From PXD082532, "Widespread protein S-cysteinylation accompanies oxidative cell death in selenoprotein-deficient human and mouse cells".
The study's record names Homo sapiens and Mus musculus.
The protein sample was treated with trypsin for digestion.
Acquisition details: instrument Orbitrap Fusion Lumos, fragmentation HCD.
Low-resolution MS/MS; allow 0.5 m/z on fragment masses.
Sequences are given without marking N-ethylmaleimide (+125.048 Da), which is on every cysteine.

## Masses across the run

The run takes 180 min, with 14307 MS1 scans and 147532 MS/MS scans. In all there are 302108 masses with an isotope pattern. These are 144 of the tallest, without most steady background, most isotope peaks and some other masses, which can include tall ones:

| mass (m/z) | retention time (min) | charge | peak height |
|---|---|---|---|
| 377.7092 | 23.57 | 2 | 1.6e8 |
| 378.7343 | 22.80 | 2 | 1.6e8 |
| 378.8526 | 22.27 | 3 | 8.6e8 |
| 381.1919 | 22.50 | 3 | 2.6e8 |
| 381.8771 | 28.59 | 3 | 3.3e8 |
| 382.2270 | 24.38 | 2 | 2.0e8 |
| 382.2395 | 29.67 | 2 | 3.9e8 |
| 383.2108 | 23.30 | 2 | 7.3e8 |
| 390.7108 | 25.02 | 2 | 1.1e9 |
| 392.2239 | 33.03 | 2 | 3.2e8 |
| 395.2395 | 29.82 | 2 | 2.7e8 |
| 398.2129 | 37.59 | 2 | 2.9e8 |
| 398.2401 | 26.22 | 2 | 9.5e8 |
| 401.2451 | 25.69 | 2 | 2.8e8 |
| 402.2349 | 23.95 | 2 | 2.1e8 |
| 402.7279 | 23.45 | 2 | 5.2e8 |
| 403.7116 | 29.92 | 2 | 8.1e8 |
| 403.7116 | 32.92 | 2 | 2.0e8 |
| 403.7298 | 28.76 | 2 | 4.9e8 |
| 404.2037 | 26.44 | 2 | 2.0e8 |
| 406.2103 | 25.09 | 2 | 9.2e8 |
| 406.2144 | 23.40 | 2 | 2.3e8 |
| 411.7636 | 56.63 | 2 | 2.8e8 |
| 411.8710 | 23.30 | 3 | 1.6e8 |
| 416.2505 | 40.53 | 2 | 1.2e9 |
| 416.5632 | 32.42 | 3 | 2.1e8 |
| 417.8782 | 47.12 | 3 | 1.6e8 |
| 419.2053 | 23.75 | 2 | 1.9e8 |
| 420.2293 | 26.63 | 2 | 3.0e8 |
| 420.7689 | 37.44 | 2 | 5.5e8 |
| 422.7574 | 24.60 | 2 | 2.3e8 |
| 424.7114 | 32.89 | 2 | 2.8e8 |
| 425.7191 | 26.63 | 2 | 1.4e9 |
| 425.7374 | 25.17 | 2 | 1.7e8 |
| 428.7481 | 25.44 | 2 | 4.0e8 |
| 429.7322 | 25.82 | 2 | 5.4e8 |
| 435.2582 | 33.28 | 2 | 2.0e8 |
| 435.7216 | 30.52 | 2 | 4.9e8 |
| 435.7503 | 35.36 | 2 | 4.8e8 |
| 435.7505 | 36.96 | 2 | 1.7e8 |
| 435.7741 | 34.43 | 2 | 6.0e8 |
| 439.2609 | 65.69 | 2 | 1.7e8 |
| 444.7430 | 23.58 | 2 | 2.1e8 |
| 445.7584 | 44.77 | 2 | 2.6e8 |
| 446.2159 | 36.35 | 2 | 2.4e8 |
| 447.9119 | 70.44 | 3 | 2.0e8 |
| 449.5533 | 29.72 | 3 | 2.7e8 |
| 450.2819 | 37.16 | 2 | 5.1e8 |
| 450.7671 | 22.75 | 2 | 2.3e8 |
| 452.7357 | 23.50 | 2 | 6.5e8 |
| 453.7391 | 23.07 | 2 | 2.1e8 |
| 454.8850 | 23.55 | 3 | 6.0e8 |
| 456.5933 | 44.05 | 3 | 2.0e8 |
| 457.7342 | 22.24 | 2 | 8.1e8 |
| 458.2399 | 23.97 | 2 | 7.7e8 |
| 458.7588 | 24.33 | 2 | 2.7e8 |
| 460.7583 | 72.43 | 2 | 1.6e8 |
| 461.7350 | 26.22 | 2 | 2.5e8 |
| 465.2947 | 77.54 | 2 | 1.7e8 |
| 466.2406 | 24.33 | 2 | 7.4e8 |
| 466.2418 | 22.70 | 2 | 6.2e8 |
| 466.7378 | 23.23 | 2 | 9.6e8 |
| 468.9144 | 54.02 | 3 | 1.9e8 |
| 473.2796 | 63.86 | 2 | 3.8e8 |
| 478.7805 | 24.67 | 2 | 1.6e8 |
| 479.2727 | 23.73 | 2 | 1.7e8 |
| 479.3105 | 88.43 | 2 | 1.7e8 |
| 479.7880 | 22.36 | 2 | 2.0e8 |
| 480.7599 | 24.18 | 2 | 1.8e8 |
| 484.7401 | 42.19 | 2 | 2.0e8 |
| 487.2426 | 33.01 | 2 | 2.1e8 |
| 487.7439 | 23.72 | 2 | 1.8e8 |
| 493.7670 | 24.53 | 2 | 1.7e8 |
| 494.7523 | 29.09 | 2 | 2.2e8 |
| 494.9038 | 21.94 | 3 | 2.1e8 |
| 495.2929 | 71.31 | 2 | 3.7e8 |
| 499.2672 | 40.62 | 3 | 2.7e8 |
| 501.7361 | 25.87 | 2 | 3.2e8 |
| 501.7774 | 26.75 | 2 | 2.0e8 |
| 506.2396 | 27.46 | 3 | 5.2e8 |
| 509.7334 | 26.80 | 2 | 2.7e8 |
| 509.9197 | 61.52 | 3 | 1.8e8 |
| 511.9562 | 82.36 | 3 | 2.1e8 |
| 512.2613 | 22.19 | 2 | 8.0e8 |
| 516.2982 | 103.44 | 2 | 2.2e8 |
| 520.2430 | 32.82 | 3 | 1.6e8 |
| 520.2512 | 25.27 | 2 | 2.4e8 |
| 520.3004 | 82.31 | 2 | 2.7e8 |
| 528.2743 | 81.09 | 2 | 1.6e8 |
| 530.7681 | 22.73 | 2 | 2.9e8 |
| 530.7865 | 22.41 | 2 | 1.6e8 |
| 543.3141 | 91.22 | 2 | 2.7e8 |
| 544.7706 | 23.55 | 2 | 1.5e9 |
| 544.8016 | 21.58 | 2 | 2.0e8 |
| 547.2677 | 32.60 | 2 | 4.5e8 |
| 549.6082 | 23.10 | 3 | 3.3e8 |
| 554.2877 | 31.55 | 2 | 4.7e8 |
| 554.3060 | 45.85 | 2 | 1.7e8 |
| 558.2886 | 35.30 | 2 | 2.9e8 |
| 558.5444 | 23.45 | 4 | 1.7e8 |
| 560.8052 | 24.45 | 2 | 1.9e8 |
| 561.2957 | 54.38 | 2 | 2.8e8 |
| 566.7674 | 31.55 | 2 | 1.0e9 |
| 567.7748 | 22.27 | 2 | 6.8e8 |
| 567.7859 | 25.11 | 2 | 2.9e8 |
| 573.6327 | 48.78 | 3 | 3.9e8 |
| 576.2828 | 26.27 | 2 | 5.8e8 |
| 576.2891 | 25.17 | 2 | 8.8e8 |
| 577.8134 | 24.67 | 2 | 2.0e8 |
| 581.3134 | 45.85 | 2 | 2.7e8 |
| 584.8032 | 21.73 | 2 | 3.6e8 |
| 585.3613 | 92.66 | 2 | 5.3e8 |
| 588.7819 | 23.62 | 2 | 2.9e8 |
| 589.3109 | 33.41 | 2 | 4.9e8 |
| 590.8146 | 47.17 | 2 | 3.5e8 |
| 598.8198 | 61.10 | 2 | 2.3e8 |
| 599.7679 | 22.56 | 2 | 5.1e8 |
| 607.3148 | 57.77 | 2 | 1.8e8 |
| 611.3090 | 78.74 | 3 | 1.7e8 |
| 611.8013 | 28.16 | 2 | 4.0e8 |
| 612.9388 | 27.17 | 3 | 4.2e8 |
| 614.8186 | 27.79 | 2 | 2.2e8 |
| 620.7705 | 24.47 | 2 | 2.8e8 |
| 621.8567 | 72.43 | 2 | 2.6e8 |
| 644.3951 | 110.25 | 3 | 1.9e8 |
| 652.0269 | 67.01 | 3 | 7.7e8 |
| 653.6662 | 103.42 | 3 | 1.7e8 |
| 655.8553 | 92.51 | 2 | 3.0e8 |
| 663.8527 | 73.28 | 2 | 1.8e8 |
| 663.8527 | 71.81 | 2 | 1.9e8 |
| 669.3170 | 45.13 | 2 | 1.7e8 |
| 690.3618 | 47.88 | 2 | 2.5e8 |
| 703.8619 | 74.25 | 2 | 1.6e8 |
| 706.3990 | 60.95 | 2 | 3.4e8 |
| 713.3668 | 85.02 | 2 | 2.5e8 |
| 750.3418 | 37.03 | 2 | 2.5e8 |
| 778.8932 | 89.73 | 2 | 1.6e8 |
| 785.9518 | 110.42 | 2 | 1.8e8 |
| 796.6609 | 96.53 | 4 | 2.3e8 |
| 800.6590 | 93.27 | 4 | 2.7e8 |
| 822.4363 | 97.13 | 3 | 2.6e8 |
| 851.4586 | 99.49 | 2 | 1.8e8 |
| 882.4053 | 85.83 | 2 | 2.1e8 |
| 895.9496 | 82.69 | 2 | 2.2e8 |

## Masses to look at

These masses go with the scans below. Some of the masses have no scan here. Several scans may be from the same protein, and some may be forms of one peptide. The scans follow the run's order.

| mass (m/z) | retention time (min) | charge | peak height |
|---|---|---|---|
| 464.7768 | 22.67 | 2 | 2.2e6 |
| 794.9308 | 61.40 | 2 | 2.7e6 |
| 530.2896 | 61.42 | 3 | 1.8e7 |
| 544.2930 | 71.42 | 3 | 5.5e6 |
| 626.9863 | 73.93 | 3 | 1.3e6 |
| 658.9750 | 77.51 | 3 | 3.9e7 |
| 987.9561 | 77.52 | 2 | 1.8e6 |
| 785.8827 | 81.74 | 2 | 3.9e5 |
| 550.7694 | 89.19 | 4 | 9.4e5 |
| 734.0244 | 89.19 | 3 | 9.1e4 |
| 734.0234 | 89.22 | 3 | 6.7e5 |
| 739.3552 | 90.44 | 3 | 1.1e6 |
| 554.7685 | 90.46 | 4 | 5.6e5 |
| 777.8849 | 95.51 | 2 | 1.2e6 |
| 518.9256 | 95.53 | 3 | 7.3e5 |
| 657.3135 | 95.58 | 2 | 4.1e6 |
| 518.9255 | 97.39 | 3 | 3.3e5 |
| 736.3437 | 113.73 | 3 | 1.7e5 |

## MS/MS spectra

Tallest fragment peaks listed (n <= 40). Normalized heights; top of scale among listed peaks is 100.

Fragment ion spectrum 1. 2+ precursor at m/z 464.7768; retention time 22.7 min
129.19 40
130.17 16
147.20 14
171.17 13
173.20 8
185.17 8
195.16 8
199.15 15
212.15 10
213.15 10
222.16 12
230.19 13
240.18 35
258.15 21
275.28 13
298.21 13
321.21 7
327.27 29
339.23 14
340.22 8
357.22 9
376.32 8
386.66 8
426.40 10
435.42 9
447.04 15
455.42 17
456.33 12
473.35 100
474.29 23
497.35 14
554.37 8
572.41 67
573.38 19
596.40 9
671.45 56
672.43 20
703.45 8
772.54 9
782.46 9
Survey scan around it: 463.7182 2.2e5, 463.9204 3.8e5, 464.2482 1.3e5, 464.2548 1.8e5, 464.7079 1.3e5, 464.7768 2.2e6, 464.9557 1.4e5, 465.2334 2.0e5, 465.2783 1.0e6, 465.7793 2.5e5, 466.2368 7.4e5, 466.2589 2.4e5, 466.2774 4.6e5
Possible peptides:
#1 [Acetyl]-NTVVPTKK | fairly high, 90%
Peak annotations: y1 147.20, y2 275.28, y3 376.32, y4 473.35, y5 572.41, y6 671.45, y7 772.54, y7(2+) 386.66, b2 258.15, b3 357.22, b7 782.46, y5-H2O 554.37, b2-H2O 240.18, b3-H2O 339.23, a2 230.19, a1 or y1-H2O 129.19, y4 M+1 474.29, y5 M+1 573.38, y6 M+1 672.43

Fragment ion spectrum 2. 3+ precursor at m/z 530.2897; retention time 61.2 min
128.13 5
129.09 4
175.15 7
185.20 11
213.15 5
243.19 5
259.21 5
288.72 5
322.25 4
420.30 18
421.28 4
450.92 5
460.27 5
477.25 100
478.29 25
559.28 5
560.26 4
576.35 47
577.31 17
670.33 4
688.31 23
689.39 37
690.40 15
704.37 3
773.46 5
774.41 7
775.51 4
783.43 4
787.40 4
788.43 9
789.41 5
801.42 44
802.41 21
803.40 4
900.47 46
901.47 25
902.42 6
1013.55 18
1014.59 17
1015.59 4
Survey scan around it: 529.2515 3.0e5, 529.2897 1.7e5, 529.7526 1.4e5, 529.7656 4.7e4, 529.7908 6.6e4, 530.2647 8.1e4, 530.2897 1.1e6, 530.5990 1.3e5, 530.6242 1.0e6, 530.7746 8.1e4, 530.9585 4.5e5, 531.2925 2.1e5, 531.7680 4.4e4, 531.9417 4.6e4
Possible peptides:
#1 KSDIDEIVLVGGSTR | high, 99%
Peak annotations: y1 175.15, y4 420.30, y5 477.25, y6 576.35, y6(2+) 288.72, y7 689.39, y8 788.43, b5 559.28, b6 688.31, b7 801.42, b8 900.47, b8(2+) 450.92, b9 1013.55, y2-NH3 259.21, y5-NH3 460.27, b6-H2O 670.33, b7-H2O 783.43, y4 M+1 421.28, y5 M+1 478.29, y6 M+1 577.31, y7 M+1 690.40, y8 M+1 789.41, b7 M+1 802.41

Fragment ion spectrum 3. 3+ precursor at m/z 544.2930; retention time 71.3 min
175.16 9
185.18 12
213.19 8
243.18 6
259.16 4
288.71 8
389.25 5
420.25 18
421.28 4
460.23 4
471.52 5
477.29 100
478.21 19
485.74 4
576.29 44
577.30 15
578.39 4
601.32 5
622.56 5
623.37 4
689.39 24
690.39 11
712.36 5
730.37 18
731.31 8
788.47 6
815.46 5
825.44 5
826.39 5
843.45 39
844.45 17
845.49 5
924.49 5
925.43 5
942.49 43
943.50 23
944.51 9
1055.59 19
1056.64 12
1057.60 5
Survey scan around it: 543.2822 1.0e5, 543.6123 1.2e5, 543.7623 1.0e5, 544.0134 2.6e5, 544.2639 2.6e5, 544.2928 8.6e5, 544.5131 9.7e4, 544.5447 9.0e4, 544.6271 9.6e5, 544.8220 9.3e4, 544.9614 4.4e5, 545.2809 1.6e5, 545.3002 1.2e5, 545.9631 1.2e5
Relative to scan 2, the neutral mass is about 42.01 Da heavier. The peaks in common include scan 2's y1, y4, y5, y6, y6(2+), y7 and y8. Shifted by that mass: that scan's b5 to 601.32, b6 to 730.37, b7 to 843.45, b8 to 942.49, b9 to 1055.59.
Possible peptides:
#1 [Acetyl]-KSDIDEIVLVGGSTR | medium, 75%
Peak annotations: y1 175.16, y4 420.25, y5 477.29, y6 576.29, y6(2+) 288.71, y7 689.39, y8 788.47, b5 601.32, b6 730.37, b7 843.45, b8 942.49, b9 1055.59, y2-NH3 259.16, y5-NH3 460.23, b6-H2O 712.36, b7-H2O 825.44, b8-H2O 924.49, b8-NH3 925.43, y4 M+1 421.28, y5 M+1 478.21, y6 M+1 577.30, y7 M+1 690.39, b6 M+1 731.31, b7 M+1 844.45, b8 M+1 943.50, b9 M+1 1056.64

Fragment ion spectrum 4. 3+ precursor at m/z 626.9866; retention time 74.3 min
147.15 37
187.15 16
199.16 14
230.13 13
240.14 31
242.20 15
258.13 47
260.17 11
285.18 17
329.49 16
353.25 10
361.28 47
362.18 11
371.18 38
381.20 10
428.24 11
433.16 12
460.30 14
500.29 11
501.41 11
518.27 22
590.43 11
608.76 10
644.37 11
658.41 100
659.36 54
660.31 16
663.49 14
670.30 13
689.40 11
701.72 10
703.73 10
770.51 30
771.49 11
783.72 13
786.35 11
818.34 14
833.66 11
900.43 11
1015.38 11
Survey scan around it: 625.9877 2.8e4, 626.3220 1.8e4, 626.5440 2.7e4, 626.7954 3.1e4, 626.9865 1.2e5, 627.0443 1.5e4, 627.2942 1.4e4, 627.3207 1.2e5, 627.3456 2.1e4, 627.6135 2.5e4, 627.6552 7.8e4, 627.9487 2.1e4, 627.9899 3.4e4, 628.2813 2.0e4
Possible peptides:
#1 [Acetyl]-SQIFSTASDNQPTVTIK | fairly high, 90%
Peak annotations: y1 147.15, y2 260.17, y3 361.28, y4 460.30, y6 658.41, y7 786.35, y8 900.43, b2 258.13, b3 371.18, b4 518.27, b8(2+) 433.16, y2-H2O 242.20, b2-H2O 240.14, b3-H2O 353.25, b4-H2O 500.29, b6-NH3 689.40, a2 230.13, y3 M+1 362.18, y6 M+1 659.36

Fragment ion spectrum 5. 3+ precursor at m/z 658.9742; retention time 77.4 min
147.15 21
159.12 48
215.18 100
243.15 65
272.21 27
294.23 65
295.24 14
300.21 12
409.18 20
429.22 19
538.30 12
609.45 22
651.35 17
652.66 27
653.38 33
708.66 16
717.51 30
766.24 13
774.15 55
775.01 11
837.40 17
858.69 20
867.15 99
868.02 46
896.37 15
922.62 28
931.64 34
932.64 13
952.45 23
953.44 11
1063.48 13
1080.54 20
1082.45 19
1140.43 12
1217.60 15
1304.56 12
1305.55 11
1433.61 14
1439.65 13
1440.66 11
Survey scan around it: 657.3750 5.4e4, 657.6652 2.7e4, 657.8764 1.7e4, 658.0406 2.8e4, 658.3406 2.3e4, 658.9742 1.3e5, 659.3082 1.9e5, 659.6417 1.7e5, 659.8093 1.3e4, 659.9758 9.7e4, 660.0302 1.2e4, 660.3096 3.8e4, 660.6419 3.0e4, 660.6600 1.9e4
Possible peptides:
#1 IEWLESHQDADIEDFK | high, 99%
Peak annotations: y1 147.15, y2 294.23, y3 409.18, y4 538.30, y5 651.35, y6 766.24, y7 837.40, y8 952.45, y9 1080.54, y10 1217.60, y10(2+) 609.45, y11 1304.56, y12 1433.61, y12(2+) 717.51, y13(2+) 774.15, y14(2+) 867.15, y15(2+) 931.64, b2 243.15, b3 429.22, y9-NH3 1063.48, y15-H2O(2+) 922.62, a2 215.18, imm(W) 159.12, y8 M+1 953.44, y11 M+1 1305.55

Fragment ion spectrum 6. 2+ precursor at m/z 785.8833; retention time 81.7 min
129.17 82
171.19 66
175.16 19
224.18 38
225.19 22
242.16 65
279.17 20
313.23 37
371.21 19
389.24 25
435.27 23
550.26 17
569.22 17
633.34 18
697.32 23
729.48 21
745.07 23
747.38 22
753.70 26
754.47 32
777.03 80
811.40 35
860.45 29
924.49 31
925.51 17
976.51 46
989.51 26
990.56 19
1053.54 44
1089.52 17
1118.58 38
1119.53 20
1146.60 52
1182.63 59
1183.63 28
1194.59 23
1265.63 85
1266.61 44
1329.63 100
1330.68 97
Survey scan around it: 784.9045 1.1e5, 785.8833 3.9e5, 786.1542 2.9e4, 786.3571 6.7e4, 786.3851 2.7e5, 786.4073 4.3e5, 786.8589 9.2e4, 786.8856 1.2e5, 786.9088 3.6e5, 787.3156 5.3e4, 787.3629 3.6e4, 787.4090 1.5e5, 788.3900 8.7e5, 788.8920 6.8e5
Possible peptides:
#1 [Acetyl]-AKFEELNM[Oxidation]DLFR | medium, 80%
Peak annotations: y1 175.16, y3 435.27, y4 550.26, y5 697.32, y6 811.40, y7 924.49, y8 1053.54, y9 1182.63, y10 1329.63, y11(2+) 729.48, b2 242.16, b3 389.24, b9(2+) 569.22, b2-H2O 224.18, b3-H2O 371.21, b9-H2O 1118.58, prec-H2O(2+) 777.03, y7 M+1 925.51, y9 M+1 1183.63, y10 M+1 1330.68

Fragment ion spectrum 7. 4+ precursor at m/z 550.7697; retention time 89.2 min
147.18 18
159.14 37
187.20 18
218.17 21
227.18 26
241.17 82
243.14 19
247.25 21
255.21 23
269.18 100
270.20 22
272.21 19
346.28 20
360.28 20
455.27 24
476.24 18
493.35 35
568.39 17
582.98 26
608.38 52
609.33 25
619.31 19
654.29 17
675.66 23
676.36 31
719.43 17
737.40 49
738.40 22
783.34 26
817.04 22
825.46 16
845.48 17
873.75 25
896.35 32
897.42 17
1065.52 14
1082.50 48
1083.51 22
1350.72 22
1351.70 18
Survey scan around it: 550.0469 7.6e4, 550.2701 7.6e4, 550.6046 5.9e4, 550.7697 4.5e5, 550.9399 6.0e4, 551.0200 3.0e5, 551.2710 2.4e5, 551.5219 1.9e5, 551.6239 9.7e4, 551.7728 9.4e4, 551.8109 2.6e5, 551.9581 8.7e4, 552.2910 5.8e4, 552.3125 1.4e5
Possible peptides:
#1 [Delta:H(2)C(2)]-IEWLESHQDADIEDFKAK | fairly high, 85%
Peak annotations: y1 147.18, y2 218.17, y3 346.28, y4 493.35, y4(2+) 247.25, y5 608.38, y6 737.40, y14(2+) 817.04, y15(2+) 873.75, b2 269.18, b3 455.27, b4 568.39, b11 1350.72, b11(2+) 675.66, y4-NH3 476.24, y6-H2O 719.43, b14-H2O(2+) 845.48, a2 241.17, b9(2+) or y15(3+) 582.98, imm(W) 159.14, y5 M+1 609.33, y6 M+1 738.40, b11 M+1 1351.70

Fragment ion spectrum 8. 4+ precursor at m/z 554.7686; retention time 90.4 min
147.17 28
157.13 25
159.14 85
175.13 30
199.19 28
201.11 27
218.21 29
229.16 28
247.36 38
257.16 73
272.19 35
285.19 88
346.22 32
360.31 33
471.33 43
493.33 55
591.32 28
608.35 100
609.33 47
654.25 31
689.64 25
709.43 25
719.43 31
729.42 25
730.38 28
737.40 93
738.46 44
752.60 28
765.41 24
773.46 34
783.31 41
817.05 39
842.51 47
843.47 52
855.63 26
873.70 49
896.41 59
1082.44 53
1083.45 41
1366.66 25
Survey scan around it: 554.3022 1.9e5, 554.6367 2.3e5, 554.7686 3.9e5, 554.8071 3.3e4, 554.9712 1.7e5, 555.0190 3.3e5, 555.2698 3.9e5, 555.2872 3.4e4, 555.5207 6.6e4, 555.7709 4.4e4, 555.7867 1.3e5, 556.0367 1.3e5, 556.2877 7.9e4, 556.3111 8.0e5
Against scan 7, the neutral mass is about 16.00 Da heavier. Recurring here: that scan's y2, y3, y4, y4(2+), y5, y6, y14(2+) and y15(2+). Shifted by that mass: that scan's b2 to 285.19, b3 to 471.33, b11 to 1366.66.
Possible peptides:
#1 [Acetyl]-IEWLESHQDADIEDFKAK | fairly high, 85%
Peak annotations: y1 147.17, y2 218.21, y3 346.22, y4 493.33, y4(2+) 247.36, y5 608.35, y6 737.40, y13(2+) 752.60, y14(2+) 817.05, y15(2+) 873.70, b2 285.19, b3 471.33, b11 1366.66, y2-NH3 201.11, y6-H2O 719.43, a2 257.16, imm(W) 159.14, y5 M+1 609.33, y6 M+1 738.46

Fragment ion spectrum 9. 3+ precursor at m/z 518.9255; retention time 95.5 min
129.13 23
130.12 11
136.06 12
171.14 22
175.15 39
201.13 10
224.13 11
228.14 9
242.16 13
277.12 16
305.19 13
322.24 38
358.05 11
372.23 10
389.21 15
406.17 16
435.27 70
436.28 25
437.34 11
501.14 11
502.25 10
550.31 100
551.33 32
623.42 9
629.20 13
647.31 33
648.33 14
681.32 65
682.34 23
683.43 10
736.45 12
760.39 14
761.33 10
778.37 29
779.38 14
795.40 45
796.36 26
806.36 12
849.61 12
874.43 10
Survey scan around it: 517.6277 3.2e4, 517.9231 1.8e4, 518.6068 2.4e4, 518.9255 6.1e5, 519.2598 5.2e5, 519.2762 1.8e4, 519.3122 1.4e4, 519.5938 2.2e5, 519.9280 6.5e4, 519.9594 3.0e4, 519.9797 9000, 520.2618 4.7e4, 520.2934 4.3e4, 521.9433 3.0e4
Possible peptides:
#1 [Acetyl]-AKFEELNMDLFR | fairly high, 90%
Peak annotations: y1 175.15, y2 322.24, y3 435.27, y4 550.31, y5 681.32, y6 795.40, b2 242.16, b3 389.21, b5 647.31, b6 760.39, b7 874.43, y2-NH3 305.19, y6-NH3 778.37, b2-H2O 224.13, b5-H2O 629.20, y3 M+1 436.28, y4 M+1 551.33, b5 M+1 648.33, y5 M+1 682.34, y6-NH3 M+1 779.38, y6 M+1 796.36

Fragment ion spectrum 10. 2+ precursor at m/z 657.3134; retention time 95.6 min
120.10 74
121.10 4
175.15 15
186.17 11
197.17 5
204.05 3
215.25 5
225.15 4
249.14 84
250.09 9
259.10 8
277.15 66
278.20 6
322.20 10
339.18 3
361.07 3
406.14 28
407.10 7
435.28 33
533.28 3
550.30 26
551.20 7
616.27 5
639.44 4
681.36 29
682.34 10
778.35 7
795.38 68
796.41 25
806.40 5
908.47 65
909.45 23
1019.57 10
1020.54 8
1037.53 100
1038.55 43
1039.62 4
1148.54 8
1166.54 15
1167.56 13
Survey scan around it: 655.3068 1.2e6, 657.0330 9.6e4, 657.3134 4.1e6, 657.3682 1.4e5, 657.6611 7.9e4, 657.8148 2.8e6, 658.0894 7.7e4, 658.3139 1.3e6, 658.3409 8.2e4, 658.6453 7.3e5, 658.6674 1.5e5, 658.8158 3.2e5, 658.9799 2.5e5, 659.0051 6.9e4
Compared with scan 9, the neutral mass is about 241.14 Da lighter. Recurring here: scan 9's y1, y2, y3, y4, y5 and y6. Moved by the same mass: that scan's b5 to 406.14 (b3 here).
Possible peptides:
#1 FEELNMDLFR | high, 99%
Peak annotations: y1 175.15, y2 322.20, y3 435.28, y4 550.30, y5 681.36, y6 795.38, y7 908.47, y8 1037.53, y9 1166.54, b2 277.15, b3 406.14, y4-NH3 533.28, y6-NH3 778.35, y8-H2O 1019.57, y9-H2O 1148.54, b2-H2O 259.10, b5-NH3 616.27, a2 249.14, b3 M+1 407.10, y4 M+1 551.20, y5 M+1 682.34, y6 M+1 796.41, y7 M+1 909.45, y8 M+1 1038.55, y9 M+1 1167.56

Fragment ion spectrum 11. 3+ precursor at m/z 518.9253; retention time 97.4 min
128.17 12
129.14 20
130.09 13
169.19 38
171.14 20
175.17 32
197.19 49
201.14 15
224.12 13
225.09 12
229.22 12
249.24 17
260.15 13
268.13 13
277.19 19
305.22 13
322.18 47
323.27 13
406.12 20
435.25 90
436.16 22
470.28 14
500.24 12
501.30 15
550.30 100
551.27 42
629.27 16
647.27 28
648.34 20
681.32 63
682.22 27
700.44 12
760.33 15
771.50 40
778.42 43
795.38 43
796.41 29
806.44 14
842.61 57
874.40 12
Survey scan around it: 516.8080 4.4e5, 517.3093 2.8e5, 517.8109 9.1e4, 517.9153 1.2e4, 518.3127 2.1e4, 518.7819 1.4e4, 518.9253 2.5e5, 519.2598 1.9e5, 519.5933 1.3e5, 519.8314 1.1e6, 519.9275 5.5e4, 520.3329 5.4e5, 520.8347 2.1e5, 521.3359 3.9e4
Same precursor as scan 9, but 2 min later. The peaks in common include that scan's b6, b7, y1, y2, y3, y4, y5 and y6.
Possible peptides:
#1 [Acetyl]-AKFEELNMDLFR | fairly high, 90%
Peak annotations: y1 175.17, y2 322.18, y3 435.25, y4 550.30, y5 681.32, y6 795.38, b5 647.27, b6 760.33, b7 874.40, y2-NH3 305.22, b2-H2O 224.12, b4-H2O 500.24, b4-NH3 501.30, b5-H2O 629.27, y3 M+1 436.16, y4 M+1 551.27, y5 M+1 682.22

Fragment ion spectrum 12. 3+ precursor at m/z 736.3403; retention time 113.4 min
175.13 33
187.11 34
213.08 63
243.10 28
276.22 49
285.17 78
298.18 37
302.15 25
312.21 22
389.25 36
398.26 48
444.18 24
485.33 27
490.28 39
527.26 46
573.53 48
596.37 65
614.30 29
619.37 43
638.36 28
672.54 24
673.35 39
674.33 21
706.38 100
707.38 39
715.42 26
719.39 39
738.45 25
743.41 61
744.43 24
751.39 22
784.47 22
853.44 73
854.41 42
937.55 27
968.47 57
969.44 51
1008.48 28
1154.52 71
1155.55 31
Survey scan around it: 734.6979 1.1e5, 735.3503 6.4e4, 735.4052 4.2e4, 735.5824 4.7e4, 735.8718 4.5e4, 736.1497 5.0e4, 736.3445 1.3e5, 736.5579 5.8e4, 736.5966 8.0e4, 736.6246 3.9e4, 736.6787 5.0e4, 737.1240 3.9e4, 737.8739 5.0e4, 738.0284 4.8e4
Possible peptides:
#1 [Acetyl]-IEIESFYEGEDFSETLTR | fairly high, 85%
Peak annotations: y1 175.13, y2 276.22, y3 389.25, y4 490.28, y5 619.37, y6 706.38, y7 853.44, y8 968.47, y10 1154.52, b2 285.17, b3 398.26, b4 527.26, b5 614.30, b12(2+) 751.39, b6-H2O 743.41, y6 M+1 707.38, b6-H2O M+1 744.43, y7 M+1 854.41, y10 M+1 1155.55

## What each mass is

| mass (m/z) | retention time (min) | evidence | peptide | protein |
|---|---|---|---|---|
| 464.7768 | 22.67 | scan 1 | [Acetyl]-NTVVPTKK | HSPA5 |
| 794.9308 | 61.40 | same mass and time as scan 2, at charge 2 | KSDIDEIVLVGGSTR | HSPA5 |
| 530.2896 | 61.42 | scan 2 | KSDIDEIVLVGGSTR | HSPA5 |
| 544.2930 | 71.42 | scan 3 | [Acetyl]-KSDIDEIVLVGGSTR (uncertain) | HSPA5, if the peptide is right |
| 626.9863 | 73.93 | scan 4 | [Acetyl]-SQIFSTASDNQPTVTIK | HSPA5 |
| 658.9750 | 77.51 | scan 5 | IEWLESHQDADIEDFK | HSPA5 |
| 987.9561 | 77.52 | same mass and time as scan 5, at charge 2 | IEWLESHQDADIEDFK | HSPA5 |
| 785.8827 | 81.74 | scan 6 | [Acetyl]-AKFEELNM[Oxidation]DLFR (uncertain) | HSPA5, if the peptide is right |
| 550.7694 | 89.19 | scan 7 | [Delta:H(2)C(2)]-IEWLESHQDADIEDFKAK | HSPA5 |
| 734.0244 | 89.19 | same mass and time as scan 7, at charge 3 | [Delta:H(2)C(2)]-IEWLESHQDADIEDFKAK | HSPA5 |
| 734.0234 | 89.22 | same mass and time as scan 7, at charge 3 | [Delta:H(2)C(2)]-IEWLESHQDADIEDFKAK | HSPA5 |
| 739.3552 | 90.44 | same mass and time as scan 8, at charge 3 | [Acetyl]-IEWLESHQDADIEDFKAK | HSPA5 |
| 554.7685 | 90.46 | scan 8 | [Acetyl]-IEWLESHQDADIEDFKAK | HSPA5 |
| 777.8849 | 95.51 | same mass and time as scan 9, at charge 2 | [Acetyl]-AKFEELNMDLFR | HSPA5 |
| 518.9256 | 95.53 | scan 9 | [Acetyl]-AKFEELNMDLFR | HSPA5 |
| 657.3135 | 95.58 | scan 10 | FEELNMDLFR | HSPA5 |
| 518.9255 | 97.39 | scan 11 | [Acetyl]-AKFEELNMDLFR | HSPA5 |
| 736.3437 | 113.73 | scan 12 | [Acetyl]-IEIESFYEGEDFSETLTR | HSPA5 |

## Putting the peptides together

- Scans 1, 2, 4, 5, 7, 8, 9, 10, 11 and 12: 8 peptides of Endoplasmic reticulum chaperone BiP (HSPA5, P11021, Homo sapiens). These scans cover residues 307-336, 353-367, 440-464 and 602-619 of its 654 residues. Scans 3 and 6 may belong here too.